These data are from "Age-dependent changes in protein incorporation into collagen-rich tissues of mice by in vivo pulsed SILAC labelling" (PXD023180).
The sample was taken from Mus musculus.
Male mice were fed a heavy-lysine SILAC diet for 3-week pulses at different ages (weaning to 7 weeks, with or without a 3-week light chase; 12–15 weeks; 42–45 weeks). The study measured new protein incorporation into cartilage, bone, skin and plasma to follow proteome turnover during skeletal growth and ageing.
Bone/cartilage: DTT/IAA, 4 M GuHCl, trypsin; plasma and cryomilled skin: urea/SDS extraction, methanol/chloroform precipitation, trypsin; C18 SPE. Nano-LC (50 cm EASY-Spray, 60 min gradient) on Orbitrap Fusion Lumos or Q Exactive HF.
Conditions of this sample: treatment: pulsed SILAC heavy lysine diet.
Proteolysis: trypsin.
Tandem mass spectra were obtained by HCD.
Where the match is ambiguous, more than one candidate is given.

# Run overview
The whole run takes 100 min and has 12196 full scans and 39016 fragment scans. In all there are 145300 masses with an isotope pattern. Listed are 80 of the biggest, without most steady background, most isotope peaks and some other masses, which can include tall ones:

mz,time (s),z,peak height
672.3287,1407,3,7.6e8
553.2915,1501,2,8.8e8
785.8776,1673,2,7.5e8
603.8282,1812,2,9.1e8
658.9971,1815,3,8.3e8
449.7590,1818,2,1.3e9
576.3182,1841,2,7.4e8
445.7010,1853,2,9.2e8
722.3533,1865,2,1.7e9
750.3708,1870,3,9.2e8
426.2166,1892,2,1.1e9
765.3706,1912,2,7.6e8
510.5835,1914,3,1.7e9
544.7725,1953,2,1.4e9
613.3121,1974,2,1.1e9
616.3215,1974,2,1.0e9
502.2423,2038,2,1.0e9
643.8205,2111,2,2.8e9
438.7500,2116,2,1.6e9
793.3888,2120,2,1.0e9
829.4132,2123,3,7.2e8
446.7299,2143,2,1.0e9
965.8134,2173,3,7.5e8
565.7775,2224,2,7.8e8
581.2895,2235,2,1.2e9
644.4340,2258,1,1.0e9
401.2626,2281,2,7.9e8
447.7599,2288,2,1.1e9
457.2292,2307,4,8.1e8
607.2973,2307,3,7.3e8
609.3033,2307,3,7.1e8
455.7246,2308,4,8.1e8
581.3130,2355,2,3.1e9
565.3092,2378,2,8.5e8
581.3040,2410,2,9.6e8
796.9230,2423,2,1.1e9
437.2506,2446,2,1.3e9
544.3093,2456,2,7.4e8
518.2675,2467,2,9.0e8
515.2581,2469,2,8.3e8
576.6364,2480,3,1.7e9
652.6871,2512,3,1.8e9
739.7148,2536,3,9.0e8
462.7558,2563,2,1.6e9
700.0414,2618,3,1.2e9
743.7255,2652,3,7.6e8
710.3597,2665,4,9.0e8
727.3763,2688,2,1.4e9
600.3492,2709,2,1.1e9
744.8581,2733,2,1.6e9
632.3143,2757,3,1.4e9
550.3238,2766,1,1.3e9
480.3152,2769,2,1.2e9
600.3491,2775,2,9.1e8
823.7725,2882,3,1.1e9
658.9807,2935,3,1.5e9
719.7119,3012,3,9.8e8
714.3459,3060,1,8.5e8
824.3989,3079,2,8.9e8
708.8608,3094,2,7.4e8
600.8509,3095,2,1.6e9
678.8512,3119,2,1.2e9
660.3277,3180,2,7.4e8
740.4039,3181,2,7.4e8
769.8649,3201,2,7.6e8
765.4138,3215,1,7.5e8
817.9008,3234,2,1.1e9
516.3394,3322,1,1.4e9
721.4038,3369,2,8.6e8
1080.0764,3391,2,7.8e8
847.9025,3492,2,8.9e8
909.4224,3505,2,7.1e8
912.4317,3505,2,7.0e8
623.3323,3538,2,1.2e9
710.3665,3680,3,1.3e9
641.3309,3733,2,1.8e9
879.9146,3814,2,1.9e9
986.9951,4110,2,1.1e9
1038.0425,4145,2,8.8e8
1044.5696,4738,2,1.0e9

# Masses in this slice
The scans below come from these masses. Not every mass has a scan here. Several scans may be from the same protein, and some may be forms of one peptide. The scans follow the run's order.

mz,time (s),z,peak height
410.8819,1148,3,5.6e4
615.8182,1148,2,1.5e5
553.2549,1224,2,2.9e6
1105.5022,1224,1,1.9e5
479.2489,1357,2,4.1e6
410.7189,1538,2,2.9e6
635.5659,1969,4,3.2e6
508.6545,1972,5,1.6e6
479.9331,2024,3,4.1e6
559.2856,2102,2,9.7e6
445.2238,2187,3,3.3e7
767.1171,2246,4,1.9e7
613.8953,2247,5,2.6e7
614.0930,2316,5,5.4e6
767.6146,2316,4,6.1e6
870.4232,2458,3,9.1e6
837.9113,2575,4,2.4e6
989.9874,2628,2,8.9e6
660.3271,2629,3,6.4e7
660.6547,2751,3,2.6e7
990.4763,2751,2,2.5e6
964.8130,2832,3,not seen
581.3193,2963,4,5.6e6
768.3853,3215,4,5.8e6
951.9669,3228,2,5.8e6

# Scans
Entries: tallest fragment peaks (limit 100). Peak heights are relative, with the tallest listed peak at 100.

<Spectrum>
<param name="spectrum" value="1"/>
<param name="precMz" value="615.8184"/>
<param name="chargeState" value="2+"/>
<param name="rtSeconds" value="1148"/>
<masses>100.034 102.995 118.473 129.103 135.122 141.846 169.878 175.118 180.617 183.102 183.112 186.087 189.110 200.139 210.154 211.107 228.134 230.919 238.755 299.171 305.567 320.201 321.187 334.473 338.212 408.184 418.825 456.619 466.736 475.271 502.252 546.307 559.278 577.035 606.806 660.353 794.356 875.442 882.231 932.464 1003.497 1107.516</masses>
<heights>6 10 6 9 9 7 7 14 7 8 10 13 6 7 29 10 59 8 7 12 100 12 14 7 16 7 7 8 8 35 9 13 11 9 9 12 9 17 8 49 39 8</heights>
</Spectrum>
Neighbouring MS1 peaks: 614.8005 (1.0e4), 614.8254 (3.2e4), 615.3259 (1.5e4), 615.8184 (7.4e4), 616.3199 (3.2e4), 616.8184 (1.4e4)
First choice: INAGSQNAHQGK(+6.02)
Reliability: 0.99
Protein: Matrix extracellular phosphoglycoprotein (Mepe, Q8K4L6)
Peak annotations: {"135.122": "y1-H2O", "186.087": "internal NA", "200.139": "a2", "210.154": "y2", "211.107": "b2-NH3", "228.134": "b2", "299.171": "b3", "320.201": "y3-H2O", "321.187": "y3-NH3", "338.212": "y3", "466.736": "y9^2", "475.271": "y4", "502.252": "y10^2", "546.307": "y5", "559.278": "y11^2", "606.806": "p-H2O^2", "660.353": "y6", "875.442": "y8", "932.464": "y9", "1003.497": "y10"}

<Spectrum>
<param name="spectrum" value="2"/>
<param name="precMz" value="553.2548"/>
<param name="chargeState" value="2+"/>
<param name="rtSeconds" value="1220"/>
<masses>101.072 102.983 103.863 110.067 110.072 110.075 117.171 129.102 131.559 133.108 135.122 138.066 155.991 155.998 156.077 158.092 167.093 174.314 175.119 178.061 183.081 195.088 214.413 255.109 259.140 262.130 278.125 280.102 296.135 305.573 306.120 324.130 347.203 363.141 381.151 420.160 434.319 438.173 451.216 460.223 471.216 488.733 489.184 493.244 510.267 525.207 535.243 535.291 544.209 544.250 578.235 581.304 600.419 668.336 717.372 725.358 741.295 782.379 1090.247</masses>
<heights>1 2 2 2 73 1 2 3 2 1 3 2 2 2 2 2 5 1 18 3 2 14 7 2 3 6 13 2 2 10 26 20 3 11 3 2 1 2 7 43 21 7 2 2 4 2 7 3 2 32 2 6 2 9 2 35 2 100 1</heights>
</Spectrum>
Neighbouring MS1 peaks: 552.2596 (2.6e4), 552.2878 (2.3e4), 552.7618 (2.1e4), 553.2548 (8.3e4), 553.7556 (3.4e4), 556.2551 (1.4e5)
First choice: EGHGGSAYATR
Reliability: 0.99
Protein: Matrix extracellular phosphoglycoprotein (Mepe, Q8K4L6)
Peak annotations: {"110.072": "imm H", "158.092": "y1-NH3", "167.093": "internal GH-CO", "175.119": "y1", "195.088": "internal GH", "259.140": "y2-NH3", "296.135": "a3", "306.120": "b3-H2O", "324.130": "b3", "347.203": "y3", "363.141": "b4-H2O", "381.151": "b4", "420.160": "b5-H2O", "438.173": "b5", "451.216": "y9-H2O^2", "460.223": "y9^2", "488.733": "y10^2", "493.244": "y4-NH3", "510.267": "y4", "525.207": "b6", "544.250": "p-H2O^2", "578.235": "b7-H2O", "581.304": "y5", "668.336": "y6", "725.358": "y7", "741.295": "b8-H2O", "782.379": "y8"}

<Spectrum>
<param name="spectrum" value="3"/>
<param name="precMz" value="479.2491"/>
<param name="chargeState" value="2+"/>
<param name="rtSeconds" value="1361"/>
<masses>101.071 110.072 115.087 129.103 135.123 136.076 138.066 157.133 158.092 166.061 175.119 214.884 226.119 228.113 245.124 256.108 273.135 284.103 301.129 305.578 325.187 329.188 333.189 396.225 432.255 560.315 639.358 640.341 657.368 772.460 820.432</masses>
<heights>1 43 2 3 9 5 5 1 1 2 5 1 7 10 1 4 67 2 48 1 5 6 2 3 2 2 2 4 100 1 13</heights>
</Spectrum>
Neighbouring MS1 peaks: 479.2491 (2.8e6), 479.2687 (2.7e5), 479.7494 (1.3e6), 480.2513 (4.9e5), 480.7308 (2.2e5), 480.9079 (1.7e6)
First choice: HYPQVASR
Reliability: 0.99
Protein: Matrix extracellular phosphoglycoprotein (Mepe, Q8K4L6)
Peak annotations: {"101.071": "imm Q", "110.072": "imm H", "136.076": "imm Y", "158.092": "y1-NH3", "175.119": "y1", "226.119": "internal PQ", "245.124": "y2-NH3", "273.135": "a2", "301.129": "b2", "325.187": "internal PQV", "329.188": "y6^2", "333.189": "y3", "396.225": "internal PQVA", "432.255": "y4", "560.315": "y5", "639.358": "y6-H2O", "640.341": "y6-NH3", "657.368": "y6", "820.432": "y7"}

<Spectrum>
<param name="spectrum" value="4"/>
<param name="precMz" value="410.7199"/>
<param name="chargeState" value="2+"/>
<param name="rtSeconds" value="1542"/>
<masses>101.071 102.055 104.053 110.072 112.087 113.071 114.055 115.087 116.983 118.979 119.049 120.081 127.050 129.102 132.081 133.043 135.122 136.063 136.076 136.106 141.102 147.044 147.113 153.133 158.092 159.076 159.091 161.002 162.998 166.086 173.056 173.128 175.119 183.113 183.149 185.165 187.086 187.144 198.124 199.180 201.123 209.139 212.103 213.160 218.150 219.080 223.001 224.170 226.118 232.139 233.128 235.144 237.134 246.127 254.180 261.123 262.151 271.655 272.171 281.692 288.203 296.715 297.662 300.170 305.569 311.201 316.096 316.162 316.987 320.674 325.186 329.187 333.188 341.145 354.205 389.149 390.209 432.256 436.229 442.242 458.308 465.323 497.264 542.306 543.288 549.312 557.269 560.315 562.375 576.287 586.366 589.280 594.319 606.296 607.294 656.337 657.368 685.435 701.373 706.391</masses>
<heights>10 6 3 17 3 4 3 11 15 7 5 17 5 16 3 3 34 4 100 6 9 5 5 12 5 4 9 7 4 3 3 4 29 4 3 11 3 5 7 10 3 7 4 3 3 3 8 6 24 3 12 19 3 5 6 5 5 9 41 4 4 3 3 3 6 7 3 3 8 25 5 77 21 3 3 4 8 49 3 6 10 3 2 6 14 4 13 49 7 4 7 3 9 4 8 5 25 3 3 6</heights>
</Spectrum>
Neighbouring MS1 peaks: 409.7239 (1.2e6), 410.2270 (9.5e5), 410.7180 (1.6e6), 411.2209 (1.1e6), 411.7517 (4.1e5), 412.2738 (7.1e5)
Against scan 3, the neutral mass is about 137.06 Da lighter. Recurring here: that scan's y1, y3, y4, y5, y6 and y6^2.
First choice: YPQVASR
Reliability: 0.99
Protein: Matrix extracellular phosphoglycoprotein (Mepe, Q8K4L6)
Peak annotations: {"101.071": "imm Q", "112.087": "imm R-NH3", "136.076": "imm Y", "158.092": "y1-NH3", "159.076": "internal AS", "175.119": "y1", "198.124": "internal PQ-CO", "226.118": "internal PQ", "233.128": "a2", "261.123": "b2", "262.151": "y2", "271.655": "y5-H2O^2", "316.162": "y3-NH3", "320.674": "y6-NH3^2", "325.186": "internal PQV", "329.187": "y6^2", "333.188": "y3", "432.256": "y4", "542.306": "y5-H2O", "543.288": "y5-NH3", "560.315": "y5", "657.368": "y6"}

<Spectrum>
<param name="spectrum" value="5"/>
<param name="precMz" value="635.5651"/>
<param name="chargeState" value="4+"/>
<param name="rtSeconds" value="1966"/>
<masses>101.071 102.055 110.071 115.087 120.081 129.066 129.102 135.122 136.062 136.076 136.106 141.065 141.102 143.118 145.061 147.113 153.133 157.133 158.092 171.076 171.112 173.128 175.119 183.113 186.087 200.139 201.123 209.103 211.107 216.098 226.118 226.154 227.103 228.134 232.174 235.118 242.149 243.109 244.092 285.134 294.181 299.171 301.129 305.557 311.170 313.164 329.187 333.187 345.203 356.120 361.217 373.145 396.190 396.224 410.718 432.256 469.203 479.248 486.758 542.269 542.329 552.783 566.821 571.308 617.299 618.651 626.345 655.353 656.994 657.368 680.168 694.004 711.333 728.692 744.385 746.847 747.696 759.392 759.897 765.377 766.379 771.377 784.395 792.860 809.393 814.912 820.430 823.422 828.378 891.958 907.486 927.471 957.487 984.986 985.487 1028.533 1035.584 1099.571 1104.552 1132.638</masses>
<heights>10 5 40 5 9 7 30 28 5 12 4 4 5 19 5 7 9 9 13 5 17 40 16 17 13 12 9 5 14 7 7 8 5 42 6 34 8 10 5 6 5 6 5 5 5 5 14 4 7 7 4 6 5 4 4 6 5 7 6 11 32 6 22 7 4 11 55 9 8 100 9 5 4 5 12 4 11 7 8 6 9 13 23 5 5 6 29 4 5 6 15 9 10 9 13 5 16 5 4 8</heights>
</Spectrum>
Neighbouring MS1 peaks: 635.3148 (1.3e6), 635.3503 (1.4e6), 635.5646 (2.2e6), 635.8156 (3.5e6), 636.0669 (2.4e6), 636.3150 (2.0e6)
Against scan 3, the neutral mass is about 1581.75 Da heavier. Recurring here: scan 3's y1, y3, y4, y6, y6^2 and y7.
First choice: INAGSQN(+0.98)AHQGKVEFHYPQVASR
Reliability: 0.95
Protein: Matrix extracellular phosphoglycoprotein (Mepe, Q8K4L6)
Peak annotations: {"101.071": "imm Q", "102.055": "imm E", "110.071": "imm H", "120.081": "imm F", "136.076": "imm Y", "158.092": "y1-NH3", "175.119": "y1", "200.139": "a2", "211.107": "b2-NH3", "216.098": "internal AGS", "228.134": "b2", "243.109": "internal NAG", "299.171": "b3", "329.187": "y6^2", "333.187": "y3", "396.224": "internal PQVA", "410.718": "y7^2", "432.256": "y4", "479.248": "y8^2", "552.783": "y9^2", "617.299": "y10^2", "618.651": "y16^3", "656.994": "y17^3", "657.368": "y6", "728.692": "y19^3", "747.696": "y20^3", "759.392": "y13^2", "759.897": "y13^2 M+1", "771.377": "y21^3", "809.393": "y22^3", "814.912": "y14-NH3^2", "820.430": "y7", "823.422": "y14^2", "891.958": "y15^2", "927.471": "y16^2", "957.487": "y8", "984.986": "y17^2", "985.487": "y17^2 M+1", "1104.552": "y9"}

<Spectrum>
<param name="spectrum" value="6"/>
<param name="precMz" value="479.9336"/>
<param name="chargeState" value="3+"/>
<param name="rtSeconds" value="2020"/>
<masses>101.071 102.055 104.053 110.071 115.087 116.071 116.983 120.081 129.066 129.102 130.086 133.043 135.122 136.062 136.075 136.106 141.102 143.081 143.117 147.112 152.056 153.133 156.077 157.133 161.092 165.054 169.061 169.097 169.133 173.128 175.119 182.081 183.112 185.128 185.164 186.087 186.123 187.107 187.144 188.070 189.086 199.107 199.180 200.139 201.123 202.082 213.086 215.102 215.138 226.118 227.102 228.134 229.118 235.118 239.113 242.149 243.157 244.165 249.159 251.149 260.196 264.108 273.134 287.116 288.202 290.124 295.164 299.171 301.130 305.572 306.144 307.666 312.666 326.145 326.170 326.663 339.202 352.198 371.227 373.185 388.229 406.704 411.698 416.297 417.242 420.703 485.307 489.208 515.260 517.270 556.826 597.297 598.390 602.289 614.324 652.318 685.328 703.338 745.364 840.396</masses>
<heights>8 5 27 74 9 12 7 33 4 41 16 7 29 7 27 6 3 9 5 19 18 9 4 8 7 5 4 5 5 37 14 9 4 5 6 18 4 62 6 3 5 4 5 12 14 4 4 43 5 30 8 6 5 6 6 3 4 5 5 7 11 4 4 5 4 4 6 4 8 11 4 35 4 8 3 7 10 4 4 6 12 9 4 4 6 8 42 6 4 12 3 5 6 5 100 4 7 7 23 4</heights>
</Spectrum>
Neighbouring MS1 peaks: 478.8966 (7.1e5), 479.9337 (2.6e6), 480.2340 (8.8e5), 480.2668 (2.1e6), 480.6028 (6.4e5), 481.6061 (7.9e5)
First choice: STHYLTHLPQIK
Reliability: 0.99
Protein: Matrix extracellular phosphoglycoprotein (Mepe, Q8K4L6)
Peak annotations: {"101.071": "imm Q", "110.071": "imm H", "129.102": "y1-H2O", "130.086": "y1-NH3", "136.075": "imm Y", "147.112": "y1", "161.092": "a2", "189.086": "b2", "243.157": "y4^2", "260.196": "y2", "326.145": "b3", "339.202": "internal LPQ", "352.198": "internal LTH", "371.227": "y3-NH3", "411.698": "b7-H2O^2", "417.242": "y10^3", "420.703": "b7^2", "485.307": "y4", "489.208": "b4", "515.260": "internal THYL", "556.826": "y9^2", "598.390": "y5", "602.289": "b5", "685.328": "b6-H2O", "703.338": "b6", "840.396": "b7"}

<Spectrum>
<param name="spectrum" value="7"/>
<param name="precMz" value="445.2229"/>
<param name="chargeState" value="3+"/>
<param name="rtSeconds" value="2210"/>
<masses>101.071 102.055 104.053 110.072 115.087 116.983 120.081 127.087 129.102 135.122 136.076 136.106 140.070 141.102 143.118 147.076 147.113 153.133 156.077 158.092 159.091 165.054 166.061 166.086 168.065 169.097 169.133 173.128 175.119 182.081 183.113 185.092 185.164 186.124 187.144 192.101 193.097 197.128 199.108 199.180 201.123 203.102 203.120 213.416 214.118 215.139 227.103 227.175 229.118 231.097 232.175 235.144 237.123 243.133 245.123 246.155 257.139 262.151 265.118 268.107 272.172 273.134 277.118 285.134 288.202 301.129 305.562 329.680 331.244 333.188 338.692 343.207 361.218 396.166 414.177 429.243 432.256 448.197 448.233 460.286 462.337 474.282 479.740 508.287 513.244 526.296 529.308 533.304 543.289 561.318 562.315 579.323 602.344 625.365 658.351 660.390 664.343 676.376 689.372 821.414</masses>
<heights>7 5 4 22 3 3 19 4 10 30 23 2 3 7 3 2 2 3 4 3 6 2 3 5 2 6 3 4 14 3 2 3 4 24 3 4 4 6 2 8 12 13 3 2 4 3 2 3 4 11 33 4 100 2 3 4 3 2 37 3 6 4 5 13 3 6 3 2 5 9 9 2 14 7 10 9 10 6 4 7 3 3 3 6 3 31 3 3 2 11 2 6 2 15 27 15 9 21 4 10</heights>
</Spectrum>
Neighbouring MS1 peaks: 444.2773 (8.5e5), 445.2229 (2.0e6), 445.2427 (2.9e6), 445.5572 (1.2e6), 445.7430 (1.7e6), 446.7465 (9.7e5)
Compared with scan 5, the neutral mass is about 1205.58 Da lighter. Recurring here: that scan's y1, y3 and y4.
First choice: VEFHYPQ(+0.98)VASR
Reliability: 0.95
Protein: Matrix extracellular phosphoglycoprotein (Mepe, Q8K4L6)
Peak annotations: {"102.055": "imm E", "110.072": "imm H", "120.081": "imm F", "136.076": "imm Y", "158.092": "y1-NH3", "175.119": "y1", "201.123": "a2", "229.118": "b2", "245.123": "y2-NH3", "262.151": "y2", "329.680": "y6^2", "333.188": "y3", "396.166": "internal EFH-H2O", "414.177": "internal EFH", "432.256": "y4", "448.197": "internal FHY", "479.740": "y8^2", "513.244": "b4", "543.289": "y5-H2O", "658.351": "y6", "821.414": "y7"}

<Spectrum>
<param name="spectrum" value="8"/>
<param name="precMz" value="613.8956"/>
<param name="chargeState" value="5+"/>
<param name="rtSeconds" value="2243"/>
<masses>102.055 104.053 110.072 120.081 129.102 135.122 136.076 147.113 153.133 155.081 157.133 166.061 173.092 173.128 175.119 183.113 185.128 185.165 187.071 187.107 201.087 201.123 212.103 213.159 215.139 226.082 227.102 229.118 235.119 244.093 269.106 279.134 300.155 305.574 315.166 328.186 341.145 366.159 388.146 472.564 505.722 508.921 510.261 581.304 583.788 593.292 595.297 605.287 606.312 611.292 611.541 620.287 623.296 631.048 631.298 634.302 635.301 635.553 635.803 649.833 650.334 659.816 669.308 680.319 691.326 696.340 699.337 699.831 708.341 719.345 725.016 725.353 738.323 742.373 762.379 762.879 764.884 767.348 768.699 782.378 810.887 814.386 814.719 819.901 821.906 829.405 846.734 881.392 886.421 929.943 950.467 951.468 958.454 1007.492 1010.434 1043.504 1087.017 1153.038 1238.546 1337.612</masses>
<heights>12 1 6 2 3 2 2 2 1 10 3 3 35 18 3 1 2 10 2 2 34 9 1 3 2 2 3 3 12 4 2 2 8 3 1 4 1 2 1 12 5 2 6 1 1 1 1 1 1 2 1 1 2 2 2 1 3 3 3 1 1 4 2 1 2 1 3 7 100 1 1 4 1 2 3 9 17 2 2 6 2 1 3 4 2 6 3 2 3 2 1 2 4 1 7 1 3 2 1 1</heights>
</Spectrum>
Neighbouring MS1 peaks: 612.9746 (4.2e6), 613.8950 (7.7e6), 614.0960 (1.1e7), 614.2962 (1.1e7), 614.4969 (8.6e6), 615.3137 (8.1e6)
Compared with scan 2, the neutral mass is about 1959.95 Da heavier. Recurring here: that scan's y1, y4, y5, y7 and y8.
First choice: AEVIDPHMSGLGSNEIPGREGHGGSAYATR
Reliability: 0.99
Protein: Matrix extracellular phosphoglycoprotein (Mepe, Q8K4L6)
Peak annotations: {"102.055": "imm E", "104.053": "imm M", "110.072": "imm H", "136.076": "imm Y", "155.081": "internal PG", "173.092": "a2", "175.119": "y1", "185.165": "internal VI-CO", "187.071": "internal EG", "201.087": "b2", "201.123": "internal EV-CO", "213.159": "internal VI", "226.082": "internal NE-H2O", "229.118": "internal EV", "235.119": "internal PH", "244.093": "internal NE", "269.106": "internal HM", "300.155": "b3", "315.166": "internal SGLG", "328.186": "internal VID", "366.159": "internal PHM", "388.146": "internal GSNE", "472.564": "y14^3", "510.261": "y4", "581.304": "y5", "623.296": "internal PHMSGL", "631.298": "y12^2", "634.302": "internal PGREGH", "659.816": "y13^2", "699.337": "y14-H2O^2", "699.831": "y14-NH3^2", "708.341": "y14^2", "725.016": "y22^3", "725.353": "y7", "762.379": "b7", "764.884": "y15^2", "768.699": "y23^3", "782.378": "y8", "814.386": "y24^3", "814.719": "y24^3 M+1", "829.405": "y16^2", "846.734": "y25^3", "886.421": "y17^2", "929.943": "y18^2", "958.454": "y19^2", "1043.504": "y21^2", "1087.017": "y22^2"}

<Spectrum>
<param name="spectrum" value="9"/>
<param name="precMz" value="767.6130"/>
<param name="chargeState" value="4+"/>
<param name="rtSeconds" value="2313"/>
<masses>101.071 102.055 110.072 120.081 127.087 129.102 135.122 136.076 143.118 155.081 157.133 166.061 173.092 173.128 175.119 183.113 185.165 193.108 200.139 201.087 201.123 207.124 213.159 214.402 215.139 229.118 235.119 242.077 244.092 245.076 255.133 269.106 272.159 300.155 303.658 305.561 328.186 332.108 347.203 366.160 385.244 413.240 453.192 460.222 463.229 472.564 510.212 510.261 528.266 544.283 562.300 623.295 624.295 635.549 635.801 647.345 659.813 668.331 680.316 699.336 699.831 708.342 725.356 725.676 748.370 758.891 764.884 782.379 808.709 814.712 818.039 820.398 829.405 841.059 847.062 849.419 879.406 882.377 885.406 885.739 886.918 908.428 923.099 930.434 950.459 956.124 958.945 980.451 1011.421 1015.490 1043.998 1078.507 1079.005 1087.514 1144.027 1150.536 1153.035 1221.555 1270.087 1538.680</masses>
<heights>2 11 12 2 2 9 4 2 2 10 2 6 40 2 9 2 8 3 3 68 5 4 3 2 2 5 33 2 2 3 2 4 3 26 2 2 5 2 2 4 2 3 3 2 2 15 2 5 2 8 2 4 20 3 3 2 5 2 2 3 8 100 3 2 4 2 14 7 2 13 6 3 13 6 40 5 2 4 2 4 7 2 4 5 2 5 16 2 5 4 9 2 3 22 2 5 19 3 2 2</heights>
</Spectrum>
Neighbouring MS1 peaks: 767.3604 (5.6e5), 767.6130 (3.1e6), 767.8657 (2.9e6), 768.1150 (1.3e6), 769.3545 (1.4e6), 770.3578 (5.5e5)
First choice: AEVIDPHMSGLGSN(+0.98)EIPGREGHGGSAYATR picked at isotope +1
Reliability: 0.90
Protein: Matrix extracellular phosphoglycoprotein (Mepe, Q8K4L6)
Peak annotations: {"102.055": "imm E", "110.072": "imm H", "127.087": "internal PG-CO", "136.076": "imm Y", "155.081": "internal PG", "173.092": "a2", "175.119": "y1", "185.165": "internal VI-CO", "201.087": "b2", "201.123": "internal EV-CO", "207.124": "internal PH-CO", "213.159": "internal VI", "229.118": "internal EV", "235.119": "internal PH", "245.076": "internal N(+0.98)E", "269.106": "internal HM", "272.159": "a3", "300.155": "b3", "328.186": "internal VID", "332.108": "internal SN(+0.98)E", "347.203": "y3", "366.160": "internal PHM", "385.244": "a4", "413.240": "b4", "453.192": "internal PHMS", "460.222": "y9^2", "463.229": "internal IDPH", "472.564": "y14^3", "510.212": "internal PHMSG", "510.261": "y4", "528.266": "b5", "623.295": "internal PHMSGL", "624.295": "internal PHMSGL M+1", "659.813": "y13^2", "668.331": "y6", "699.336": "y14-H2O^2", "699.831": "y14-NH3^2", "708.342": "y14^2", "725.356": "y7", "764.884": "y15^2", "782.379": "y8", "814.712": "y24^3", "820.398": "y16-H2O^2", "829.405": "y16^2", "847.062": "y25^3", "885.406": "y26^3", "885.739": "y26^3 M+1", "886.918": "y17^2", "923.099": "y27^3", "930.434": "y18^2", "956.124": "y28^3", "958.945": "y19^2", "980.451": "b9", "1015.490": "y20^2", "1043.998": "y21^2", "1078.507": "y22-H2O^2", "1079.005": "y22-NH3^2", "1087.514": "y22^2", "1144.027": "y23-H2O^2", "1153.035": "y23^2", "1221.555": "y24^2", "1270.087": "y25^2", "1538.680": "b15"}

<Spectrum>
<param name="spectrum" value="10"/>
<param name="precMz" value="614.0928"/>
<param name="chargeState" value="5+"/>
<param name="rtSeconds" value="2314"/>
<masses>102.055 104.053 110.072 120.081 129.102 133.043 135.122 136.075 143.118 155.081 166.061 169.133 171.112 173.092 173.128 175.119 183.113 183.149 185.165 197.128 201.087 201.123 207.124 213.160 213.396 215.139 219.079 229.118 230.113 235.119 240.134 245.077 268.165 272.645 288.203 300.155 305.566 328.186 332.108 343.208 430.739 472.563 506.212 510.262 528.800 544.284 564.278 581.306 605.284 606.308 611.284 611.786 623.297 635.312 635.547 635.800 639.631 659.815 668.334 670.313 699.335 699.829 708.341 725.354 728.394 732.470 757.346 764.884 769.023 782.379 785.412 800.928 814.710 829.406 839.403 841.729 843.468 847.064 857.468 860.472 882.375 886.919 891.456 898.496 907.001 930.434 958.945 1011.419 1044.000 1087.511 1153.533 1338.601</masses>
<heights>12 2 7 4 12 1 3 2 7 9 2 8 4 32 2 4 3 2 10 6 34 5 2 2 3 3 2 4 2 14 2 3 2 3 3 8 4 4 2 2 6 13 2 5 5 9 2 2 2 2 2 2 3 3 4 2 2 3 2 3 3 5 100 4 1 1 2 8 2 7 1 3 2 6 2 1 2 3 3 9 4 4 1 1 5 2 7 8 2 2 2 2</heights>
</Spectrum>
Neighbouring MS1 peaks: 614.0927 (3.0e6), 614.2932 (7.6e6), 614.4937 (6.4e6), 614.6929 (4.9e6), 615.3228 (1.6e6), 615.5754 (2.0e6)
Against scan 8, this peptide measures about 0.99 Da heavier. Shared peaks include that scan's y5, y7, y8, y13^2, y14^2, y14^3, y15^2 and y16^2. Moved by the same mass, divided by the ion's charge: that scan's y17^2 to 886.919, y18^2 to 930.434, y19^2 to 958.945, y21^2 to 1044.000, y22^2 to 1087.511.
First choice: AEVIDPHMSGLGSN(+0.98)EIPGREGHGGSAYATR
Reliability: 0.99
Protein: Matrix extracellular phosphoglycoprotein (Mepe, Q8K4L6)
Peak annotations: {"102.055": "imm E", "104.053": "imm M", "110.072": "imm H", "136.075": "imm Y", "143.118": "internal GL-CO", "155.081": "internal PG", "171.112": "internal GL", "173.092": "a2", "175.119": "y1", "185.165": "internal VI-CO", "201.087": "b2", "201.123": "internal EV-CO", "207.124": "internal PH-CO", "213.160": "internal VI", "219.079": "internal MS", "229.118": "internal EV", "235.119": "internal PH", "245.077": "internal N(+0.98)E", "268.165": "internal IPG", "300.155": "b3", "328.186": "internal VID", "332.108": "internal SN(+0.98)E", "472.563": "y14^3", "510.262": "y4", "564.278": "y5-NH3", "581.306": "y5", "623.297": "internal PHMSGL", "639.631": "y19^3", "659.815": "y13^2", "668.334": "y6", "699.335": "y14-H2O^2", "699.829": "y14-NH3^2", "708.341": "y14^2", "725.354": "y7", "764.884": "y15^2", "769.023": "y23^3", "782.379": "y8", "814.710": "y24^3", "829.406": "y16^2", "847.064": "y25^3", "886.919": "y17^2", "930.434": "y18^2", "958.945": "y19^2", "1044.000": "y21^2", "1087.511": "y22^2"}

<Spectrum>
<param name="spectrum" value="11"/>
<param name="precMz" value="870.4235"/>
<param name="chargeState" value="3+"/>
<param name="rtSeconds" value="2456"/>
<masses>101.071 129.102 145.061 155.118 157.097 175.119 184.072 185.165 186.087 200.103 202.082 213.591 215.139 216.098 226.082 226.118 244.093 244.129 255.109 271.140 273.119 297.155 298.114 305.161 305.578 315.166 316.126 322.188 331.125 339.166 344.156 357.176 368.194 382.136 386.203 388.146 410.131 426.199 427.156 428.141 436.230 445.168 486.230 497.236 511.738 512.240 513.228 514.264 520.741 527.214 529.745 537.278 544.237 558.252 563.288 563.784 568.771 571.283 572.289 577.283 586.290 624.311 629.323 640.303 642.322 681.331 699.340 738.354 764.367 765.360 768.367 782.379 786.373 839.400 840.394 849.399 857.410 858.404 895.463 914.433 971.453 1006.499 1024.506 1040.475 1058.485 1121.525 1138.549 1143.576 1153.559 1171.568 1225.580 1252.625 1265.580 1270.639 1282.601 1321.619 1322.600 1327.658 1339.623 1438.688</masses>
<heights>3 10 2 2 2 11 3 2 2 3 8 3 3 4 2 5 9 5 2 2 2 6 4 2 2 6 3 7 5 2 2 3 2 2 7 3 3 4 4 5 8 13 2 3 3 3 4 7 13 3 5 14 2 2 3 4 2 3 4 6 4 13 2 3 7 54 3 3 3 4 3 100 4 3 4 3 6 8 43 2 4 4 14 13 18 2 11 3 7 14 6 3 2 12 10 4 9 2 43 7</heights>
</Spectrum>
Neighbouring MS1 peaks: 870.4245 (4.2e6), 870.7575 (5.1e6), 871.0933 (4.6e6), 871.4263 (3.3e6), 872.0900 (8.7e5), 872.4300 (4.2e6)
First choice: DKAAQGAGSAGGSLVGGSNEITGSTNFR
Reliability: 0.99
Protein: Matrix extracellular phosphoglycoprotein (Mepe, Q8K4L6)
Peak annotations: {"101.071": "imm Q", "129.102": "internal VG-CO", "145.061": "internal GS", "157.097": "internal VG", "175.119": "y1", "184.072": "internal SN-H2O", "186.087": "internal QG", "200.103": "internal AQ", "202.082": "internal SN", "215.139": "internal IT", "216.098": "internal TN", "226.082": "internal NE-H2O", "226.118": "b2-H2O", "244.093": "internal NE", "244.129": "b2", "271.140": "internal AAQ", "273.119": "internal GAGS", "297.155": "b3-H2O", "305.161": "y2-NH3", "315.166": "b3", "316.126": "internal GGSN", "322.188": "y2", "331.125": "internal SNE", "339.166": "internal NEI-H2O", "357.176": "internal NEI", "368.194": "b4-H2O", "386.203": "b4", "388.146": "internal GSNE", "436.230": "y3", "486.230": "b12^2", "497.236": "b5-NH3", "514.264": "b5", "520.741": "b13-H2O^2", "529.745": "b13^2", "537.278": "y4", "571.283": "b6", "577.283": "b14-H2O^2", "586.290": "b14^2", "624.311": "y5", "642.322": "b7", "681.331": "y6", "699.340": "b8", "764.367": "y7-H2O", "768.367": "b9-H2O", "782.379": "y7", "786.373": "b9", "839.400": "b10-H2O", "857.410": "b10", "895.463": "y8", "914.433": "b11", "971.453": "b12", "1006.499": "y9-H2O", "1024.506": "y9", "1040.475": "b13-H2O", "1058.485": "b13", "1121.525": "y10-NH3", "1138.549": "y10", "1143.576": "a14", "1153.559": "b14-H2O", "1171.568": "b14", "1225.580": "y11", "1252.625": "b15-H2O", "1265.580": "y12-NH3", "1270.639": "b15", "1282.601": "y12", "1321.619": "y13-H2O", "1322.600": "y13-NH3", "1327.658": "b16", "1339.623": "y13", "1438.688": "y14"}

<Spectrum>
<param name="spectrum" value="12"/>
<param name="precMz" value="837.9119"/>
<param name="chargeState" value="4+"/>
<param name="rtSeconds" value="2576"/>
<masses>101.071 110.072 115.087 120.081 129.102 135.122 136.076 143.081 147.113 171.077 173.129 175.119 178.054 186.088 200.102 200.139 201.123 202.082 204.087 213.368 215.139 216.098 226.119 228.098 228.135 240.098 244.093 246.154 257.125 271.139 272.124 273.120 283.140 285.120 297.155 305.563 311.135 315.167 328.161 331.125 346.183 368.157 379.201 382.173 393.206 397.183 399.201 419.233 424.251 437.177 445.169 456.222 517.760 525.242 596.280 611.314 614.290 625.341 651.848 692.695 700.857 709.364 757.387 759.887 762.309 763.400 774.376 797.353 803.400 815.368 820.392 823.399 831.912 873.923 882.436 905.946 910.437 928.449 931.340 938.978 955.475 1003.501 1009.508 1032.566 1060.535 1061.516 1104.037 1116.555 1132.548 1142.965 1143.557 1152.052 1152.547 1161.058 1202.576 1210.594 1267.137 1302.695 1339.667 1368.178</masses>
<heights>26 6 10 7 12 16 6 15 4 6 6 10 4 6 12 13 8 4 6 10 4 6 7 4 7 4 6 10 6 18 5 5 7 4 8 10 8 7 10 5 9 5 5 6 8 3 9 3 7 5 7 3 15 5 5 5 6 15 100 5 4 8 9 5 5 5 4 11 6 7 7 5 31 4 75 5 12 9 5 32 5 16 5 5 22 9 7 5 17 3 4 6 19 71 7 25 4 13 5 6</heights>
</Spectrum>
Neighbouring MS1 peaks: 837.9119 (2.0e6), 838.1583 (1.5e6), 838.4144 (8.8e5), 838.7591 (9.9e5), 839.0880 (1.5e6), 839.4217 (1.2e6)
First choice: AAQGAGSAGGSLVGGSNEITGSTN(+0.98)FRELPGKEGNR picked at isotope +1
Reliability: 0.90
Protein: Matrix extracellular phosphoglycoprotein (Mepe, Q8K4L6)
Peak annotations: {"101.071": "imm Q", "115.087": "a2", "120.081": "imm F", "143.081": "b2", "173.129": "internal SL-CO", "175.119": "y1", "186.088": "internal QG", "200.102": "internal AQ", "201.123": "internal SL", "202.082": "internal SN", "215.139": "internal IT", "216.098": "internal AGS", "244.093": "internal NE", "257.125": "internal AQG", "271.139": "b3", "273.120": "internal GAGS", "297.155": "internal GKE-H2O", "311.135": "b4-NH3", "315.167": "internal GKE", "328.161": "b4", "331.125": "internal SNE", "346.183": "y3", "379.201": "y7^2", "382.173": "b5-NH3", "399.201": "b5", "456.222": "b6", "525.242": "b7-H2O", "596.280": "b8-H2O", "614.290": "b8", "651.848": "y11^2", "709.364": "y12^2", "759.887": "y13^2", "774.376": "y22^3", "797.353": "b11-H2O", "803.400": "y14^2", "815.368": "b11", "823.399": "y15-NH3^2", "831.912": "y15^2", "873.923": "y16-NH3^2", "882.436": "y16^2", "910.437": "b12-H2O", "928.449": "b12", "938.978": "y17^2", "1003.501": "y18^2", "1009.508": "b13-H2O", "1104.037": "y20^2", "1132.548": "y21^2", "1152.052": "y22-H2O^2", "1152.547": "y22-NH3^2", "1161.058": "y22^2", "1210.594": "y23^2", "1267.137": "y24^2", "1302.695": "y11"}

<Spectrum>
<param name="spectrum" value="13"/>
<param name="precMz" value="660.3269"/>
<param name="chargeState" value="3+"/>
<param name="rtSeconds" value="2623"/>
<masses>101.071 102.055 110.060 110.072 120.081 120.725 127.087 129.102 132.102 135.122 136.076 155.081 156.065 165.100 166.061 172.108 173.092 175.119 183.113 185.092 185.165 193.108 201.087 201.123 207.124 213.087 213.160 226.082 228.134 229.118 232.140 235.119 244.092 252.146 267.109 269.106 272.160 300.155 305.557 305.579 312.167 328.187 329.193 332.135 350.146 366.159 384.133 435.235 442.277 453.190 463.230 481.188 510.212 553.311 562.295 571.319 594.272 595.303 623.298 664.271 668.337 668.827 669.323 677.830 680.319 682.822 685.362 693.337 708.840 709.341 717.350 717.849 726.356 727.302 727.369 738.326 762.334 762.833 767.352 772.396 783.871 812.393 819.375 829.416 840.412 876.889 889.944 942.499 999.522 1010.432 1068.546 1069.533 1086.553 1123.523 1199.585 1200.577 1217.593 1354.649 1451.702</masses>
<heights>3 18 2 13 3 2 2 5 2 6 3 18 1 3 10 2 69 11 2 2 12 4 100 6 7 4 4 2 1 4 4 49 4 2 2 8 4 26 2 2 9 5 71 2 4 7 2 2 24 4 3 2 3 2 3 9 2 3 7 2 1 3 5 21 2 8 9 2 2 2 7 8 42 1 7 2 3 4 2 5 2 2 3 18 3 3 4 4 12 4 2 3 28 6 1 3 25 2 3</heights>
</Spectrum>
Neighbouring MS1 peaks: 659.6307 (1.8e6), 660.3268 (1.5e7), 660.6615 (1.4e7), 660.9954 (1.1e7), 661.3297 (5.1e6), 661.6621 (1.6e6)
Against scan 8, the neutral mass is about 1086.48 Da lighter. The peaks in common include scan 8's b2, b3 and y1. Shifted by that mass, divided by the ion's charge: scan 8's y14^2 to 165.100 (y3^2 here).
First choice: AEVIDPHMSGLGSNEIPGR
Reliability: 0.99
Protein: Matrix extracellular phosphoglycoprotein (Mepe, Q8K4L6)
Peak annotations: {"102.055": "imm E", "110.072": "imm H", "127.087": "internal PG-CO", "155.081": "internal PG", "165.100": "y3^2", "173.092": "a2", "175.119": "y1", "185.092": "internal DP-CO", "185.165": "internal VI-CO", "201.087": "b2", "201.123": "internal EV-CO", "207.124": "internal PH-CO", "213.087": "internal DP", "213.160": "internal VI", "226.082": "internal NE-H2O", "228.134": "internal GLG", "229.118": "internal EV", "232.140": "y2", "235.119": "internal PH", "244.092": "internal NE", "269.106": "internal HM", "272.160": "a3", "300.155": "b3", "312.167": "y3-NH3", "328.187": "internal VID", "329.193": "y3", "350.146": "internal DPH", "366.159": "internal PHM", "442.277": "y4", "453.190": "internal PHMS", "463.230": "internal IDPH", "481.188": "internal DPHM", "510.212": "internal PHMSG", "553.311": "y5-H2O", "571.319": "y5", "623.298": "internal PHMSGL", "668.337": "y6-NH3", "668.827": "y13-H2O^2", "669.323": "y13-NH3^2", "677.830": "y13^2", "685.362": "y6", "717.350": "y14-H2O^2", "717.849": "y14-NH3^2", "726.356": "y14^2", "772.396": "y7", "783.871": "y15^2", "812.393": "y8-NH3", "829.416": "y8", "840.412": "y16^2", "889.944": "y17^2", "942.499": "y9", "999.522": "y10", "1068.546": "y11-H2O", "1069.533": "y11-NH3", "1086.553": "y11", "1199.585": "y12-H2O", "1200.577": "y12-NH3", "1217.593": "y12", "1354.649": "y13", "1451.702": "y14"}

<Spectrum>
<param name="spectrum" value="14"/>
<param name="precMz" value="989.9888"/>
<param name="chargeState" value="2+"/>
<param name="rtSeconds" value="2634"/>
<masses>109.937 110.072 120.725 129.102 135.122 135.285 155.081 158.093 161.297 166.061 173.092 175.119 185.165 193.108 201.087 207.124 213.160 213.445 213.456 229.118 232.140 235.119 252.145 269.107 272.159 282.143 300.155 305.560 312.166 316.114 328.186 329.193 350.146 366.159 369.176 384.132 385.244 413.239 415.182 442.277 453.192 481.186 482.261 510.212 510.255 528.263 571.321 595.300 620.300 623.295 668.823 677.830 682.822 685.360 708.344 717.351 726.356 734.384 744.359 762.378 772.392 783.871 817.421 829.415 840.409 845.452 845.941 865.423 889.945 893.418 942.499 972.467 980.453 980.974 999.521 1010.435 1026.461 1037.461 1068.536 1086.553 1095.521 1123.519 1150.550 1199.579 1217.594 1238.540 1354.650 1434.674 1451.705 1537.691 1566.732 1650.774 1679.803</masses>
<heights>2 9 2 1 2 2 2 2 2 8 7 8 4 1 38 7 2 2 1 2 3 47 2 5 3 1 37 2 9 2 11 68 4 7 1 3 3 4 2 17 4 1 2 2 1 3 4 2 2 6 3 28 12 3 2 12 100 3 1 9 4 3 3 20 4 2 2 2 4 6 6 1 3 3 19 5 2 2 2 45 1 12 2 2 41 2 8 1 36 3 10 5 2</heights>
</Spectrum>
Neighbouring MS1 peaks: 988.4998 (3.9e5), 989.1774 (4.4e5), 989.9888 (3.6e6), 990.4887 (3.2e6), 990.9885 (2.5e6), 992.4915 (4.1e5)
Same neutral mass as scan 13, at another charge and at about the same time. Shared peaks include that scan's y12, y13, y13^2, y14, y14^2, y15^2, y16^2 and y17^2.
First choice: AEVIDPHMSGLGSNEIPGR
Reliability: 0.99
Protein: Matrix extracellular phosphoglycoprotein (Mepe, Q8K4L6)
Peak annotations: {"110.072": "imm H", "155.081": "internal PG", "158.093": "y1-NH3", "173.092": "a2", "175.119": "y1", "185.165": "internal VI-CO", "201.087": "b2", "207.124": "internal PH-CO", "213.160": "internal VI", "229.118": "internal EV", "232.140": "y2", "235.119": "internal PH", "269.107": "internal HM", "272.159": "a3", "282.143": "b3-H2O", "300.155": "b3", "312.166": "y3-NH3", "328.186": "internal VID", "329.193": "y3", "350.146": "internal DPH", "366.159": "internal PHM", "385.244": "a4", "413.239": "b4", "442.277": "y4", "453.192": "internal PHMS", "481.186": "internal DPHM", "510.212": "internal PHMSG", "510.255": "b5-H2O", "528.263": "b5", "571.321": "y5", "623.295": "internal PHMSGL", "668.823": "y13-H2O^2", "677.830": "y13^2", "685.360": "y6", "717.351": "y14-H2O^2", "726.356": "y14^2", "734.384": "a7", "762.378": "b7", "772.392": "y7", "783.871": "y15^2", "829.415": "y8", "840.409": "y16^2", "865.423": "a8", "889.945": "y17^2", "893.418": "b8", "942.499": "y9", "980.453": "b9", "980.974": "p-H2O^2", "999.521": "y10", "1068.536": "y11-H2O", "1086.553": "y11", "1150.550": "b11", "1199.579": "y12-H2O", "1217.594": "y12", "1354.650": "y13", "1434.674": "y14-NH3", "1451.705": "y14", "1537.691": "b15", "1566.732": "y15", "1650.774": "b16", "1679.803": "y16"}

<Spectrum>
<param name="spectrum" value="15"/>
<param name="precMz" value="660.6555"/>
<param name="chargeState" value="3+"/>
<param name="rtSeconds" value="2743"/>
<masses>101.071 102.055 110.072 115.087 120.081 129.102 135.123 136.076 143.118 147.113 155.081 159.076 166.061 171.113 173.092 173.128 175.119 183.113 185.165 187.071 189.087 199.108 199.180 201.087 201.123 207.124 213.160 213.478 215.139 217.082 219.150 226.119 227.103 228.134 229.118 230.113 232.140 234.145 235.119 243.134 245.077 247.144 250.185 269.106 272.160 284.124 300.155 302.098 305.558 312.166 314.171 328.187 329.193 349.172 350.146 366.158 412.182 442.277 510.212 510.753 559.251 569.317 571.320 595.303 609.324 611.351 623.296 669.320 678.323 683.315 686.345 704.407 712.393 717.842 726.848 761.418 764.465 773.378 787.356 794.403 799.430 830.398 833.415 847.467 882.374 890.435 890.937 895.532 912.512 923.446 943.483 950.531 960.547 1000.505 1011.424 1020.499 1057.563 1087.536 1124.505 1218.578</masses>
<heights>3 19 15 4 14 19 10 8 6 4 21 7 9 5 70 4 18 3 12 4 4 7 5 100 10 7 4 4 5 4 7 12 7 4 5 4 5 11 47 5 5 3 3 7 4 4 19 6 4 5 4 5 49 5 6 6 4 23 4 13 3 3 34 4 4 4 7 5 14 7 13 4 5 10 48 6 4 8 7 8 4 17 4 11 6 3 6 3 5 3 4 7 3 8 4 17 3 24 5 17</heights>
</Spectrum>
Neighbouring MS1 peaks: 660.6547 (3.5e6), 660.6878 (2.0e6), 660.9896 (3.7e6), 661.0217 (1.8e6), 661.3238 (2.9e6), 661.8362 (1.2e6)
Compared with scan 14, this peptide measures about 0.98 Da heavier. Shared peaks include that scan's b2, b3, y1, y2, y3, y4 and y5. Moved by the same mass: that scan's y6 to 686.345, y7 to 773.378, y8 to 830.398, y9 to 943.483, y10 to 1000.505.
First choice: AEVIDPHMSGLGSN(+0.98)EIPGR
Reliability: 0.99
Protein: Matrix extracellular phosphoglycoprotein (Mepe, Q8K4L6)
Peak annotations: {"102.055": "imm E", "110.072": "imm H", "143.118": "internal GL-CO", "155.081": "internal PG", "171.113": "internal GL", "173.092": "a2", "175.119": "y1", "185.165": "internal VI-CO", "201.087": "b2", "201.123": "internal EV-CO", "207.124": "internal PH-CO", "213.160": "internal VI", "215.139": "internal EI-CO", "217.082": "internal N(+0.98)E-CO", "228.134": "internal GLG", "229.118": "internal EV", "232.140": "y2", "235.119": "internal PH", "243.134": "internal EI", "245.077": "internal N(+0.98)E", "269.106": "internal HM", "272.160": "a3", "300.155": "b3", "312.166": "y3-NH3", "328.187": "internal VID", "329.193": "y3", "350.146": "internal DPH", "366.158": "internal PHM", "442.277": "y4", "510.212": "internal PHMSG", "571.320": "y5", "623.296": "internal PHMSGL", "669.320": "y6-NH3", "678.323": "y13^2", "686.345": "y6", "717.842": "y14-H2O^2", "726.848": "y14^2", "773.378": "y7", "830.398": "y8", "890.435": "y17^2", "890.937": "y17^2 M+1", "943.483": "y9", "1000.505": "y10", "1087.536": "y11", "1218.578": "y12"}

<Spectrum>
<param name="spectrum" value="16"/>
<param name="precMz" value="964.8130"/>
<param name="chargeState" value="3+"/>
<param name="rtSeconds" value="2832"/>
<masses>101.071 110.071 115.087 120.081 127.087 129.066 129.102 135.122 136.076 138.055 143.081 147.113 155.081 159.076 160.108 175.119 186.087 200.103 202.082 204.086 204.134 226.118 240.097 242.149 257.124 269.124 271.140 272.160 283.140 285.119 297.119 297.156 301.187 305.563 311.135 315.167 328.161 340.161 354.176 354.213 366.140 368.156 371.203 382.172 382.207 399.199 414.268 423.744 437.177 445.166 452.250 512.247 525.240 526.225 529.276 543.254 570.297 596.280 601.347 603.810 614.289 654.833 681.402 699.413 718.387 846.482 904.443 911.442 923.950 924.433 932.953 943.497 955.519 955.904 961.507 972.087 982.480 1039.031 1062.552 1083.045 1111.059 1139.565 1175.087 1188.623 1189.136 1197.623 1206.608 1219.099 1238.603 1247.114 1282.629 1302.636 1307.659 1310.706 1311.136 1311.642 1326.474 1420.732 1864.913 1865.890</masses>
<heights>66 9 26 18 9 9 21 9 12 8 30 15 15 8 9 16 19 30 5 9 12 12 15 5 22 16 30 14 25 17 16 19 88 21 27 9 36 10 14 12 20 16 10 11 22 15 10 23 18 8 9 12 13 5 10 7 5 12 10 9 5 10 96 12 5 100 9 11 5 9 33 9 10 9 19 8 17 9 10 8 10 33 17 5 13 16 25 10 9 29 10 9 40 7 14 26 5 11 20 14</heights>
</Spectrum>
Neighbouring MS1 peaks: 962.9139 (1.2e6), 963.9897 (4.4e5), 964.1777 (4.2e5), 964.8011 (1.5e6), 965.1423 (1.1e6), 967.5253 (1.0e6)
First choice: AAQGAGSAGGSLVGGSNEITGSTN(+0.98)FRELPGK picked at isotope +1
Reliability: 0.90
Protein: Matrix extracellular phosphoglycoprotein (Mepe, Q8K4L6)
Peak annotations: {"101.071": "imm Q", "115.087": "a2", "120.081": "imm F", "127.087": "internal PG-CO", "129.066": "internal GA", "129.102": "y1-H2O", "143.081": "b2", "147.113": "y1", "155.081": "internal PG", "159.076": "internal SA", "186.087": "internal QG", "200.103": "internal AQ", "202.082": "internal SN", "204.134": "y2", "257.124": "internal AQG", "271.140": "b3", "272.160": "y5^2", "301.187": "y3", "311.135": "b4-NH3", "315.167": "internal GGSL", "328.161": "b4", "371.203": "a5", "382.172": "b5-NH3", "399.199": "b5", "414.268": "y4", "423.744": "y7^2", "525.240": "b7-H2O", "526.225": "b7-NH3", "543.254": "b7", "596.280": "b8-H2O", "603.810": "y11^2", "614.289": "b8", "681.402": "y6-H2O", "699.413": "y6", "846.482": "y7", "904.443": "y17^2", "923.950": "y18-H2O^2", "924.433": "y18-NH3^2", "932.953": "y18^2", "943.497": "y8-H2O", "961.507": "y8", "982.480": "y19^2", "1039.031": "y20^2", "1062.552": "y9", "1111.059": "y22^2", "1139.565": "y23^2", "1175.087": "y24^2", "1206.608": "y11", "1238.603": "y26-NH3^2", "1247.114": "y26^2", "1282.629": "y27^2", "1302.636": "y28-NH3^2", "1307.659": "y12", "1311.136": "y28^2", "1311.642": "y28^2 M+1", "1420.732": "y13", "1864.913": "y18"}

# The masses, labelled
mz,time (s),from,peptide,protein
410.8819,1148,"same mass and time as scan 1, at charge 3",INAGSQNAHQGK(+6.02),Mepe
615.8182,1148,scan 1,INAGSQNAHQGK(+6.02),Mepe
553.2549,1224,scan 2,EGHGGSAYATR,Mepe
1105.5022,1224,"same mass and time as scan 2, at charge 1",EGHGGSAYATR,Mepe
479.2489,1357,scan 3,HYPQVASR,Mepe
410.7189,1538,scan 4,YPQVASR,Mepe
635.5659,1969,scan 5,INAGSQN(+0.98)AHQGKVEFHYPQVASR,Mepe
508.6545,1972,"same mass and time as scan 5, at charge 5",INAGSQN(+0.98)AHQGKVEFHYPQVASR,Mepe
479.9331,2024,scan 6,STHYLTHLPQIK,Mepe
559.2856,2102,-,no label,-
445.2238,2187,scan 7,VEFHYPQ(+0.98)VASR,Mepe
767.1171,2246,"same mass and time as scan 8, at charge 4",AEVIDPHMSGLGSNEIPGREGHGGSAYATR,Mepe
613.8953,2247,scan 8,AEVIDPHMSGLGSNEIPGREGHGGSAYATR,Mepe
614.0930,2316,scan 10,AEVIDPHMSGLGSN(+0.98)EIPGREGHGGSAYATR,Mepe
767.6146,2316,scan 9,AEVIDPHMSGLGSN(+0.98)EIPGREGHGGSAYATR picked at isotope +1,Mepe
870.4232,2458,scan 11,DKAAQGAGSAGGSLVGGSNEITGSTNFR,Mepe
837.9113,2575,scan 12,AAQGAGSAGGSLVGGSNEITGSTN(+0.98)FRELPGKEGNR picked at isotope +1,Mepe
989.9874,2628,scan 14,AEVIDPHMSGLGSNEIPGR,Mepe
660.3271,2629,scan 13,AEVIDPHMSGLGSNEIPGR,Mepe
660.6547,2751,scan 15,AEVIDPHMSGLGSN(+0.98)EIPGR,Mepe
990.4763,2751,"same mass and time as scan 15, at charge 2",AEVIDPHMSGLGSN(+0.98)EIPGR,Mepe
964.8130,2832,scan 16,AAQGAGSAGGSLVGGSNEITGSTN(+0.98)FRELPGK picked at isotope +1,Mepe
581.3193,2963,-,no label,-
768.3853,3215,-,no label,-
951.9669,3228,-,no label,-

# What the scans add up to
- Scans 1, 2, 3, 4, 5, 6, 7, 8, 9, 10, 11, 12, 13, 14, 15 and 16: 12 peptides of Matrix extracellular phosphoglycoprotein (Mepe, Q8K4L6). These scans cover residues 155-166 and 225-314 of its 441 residues.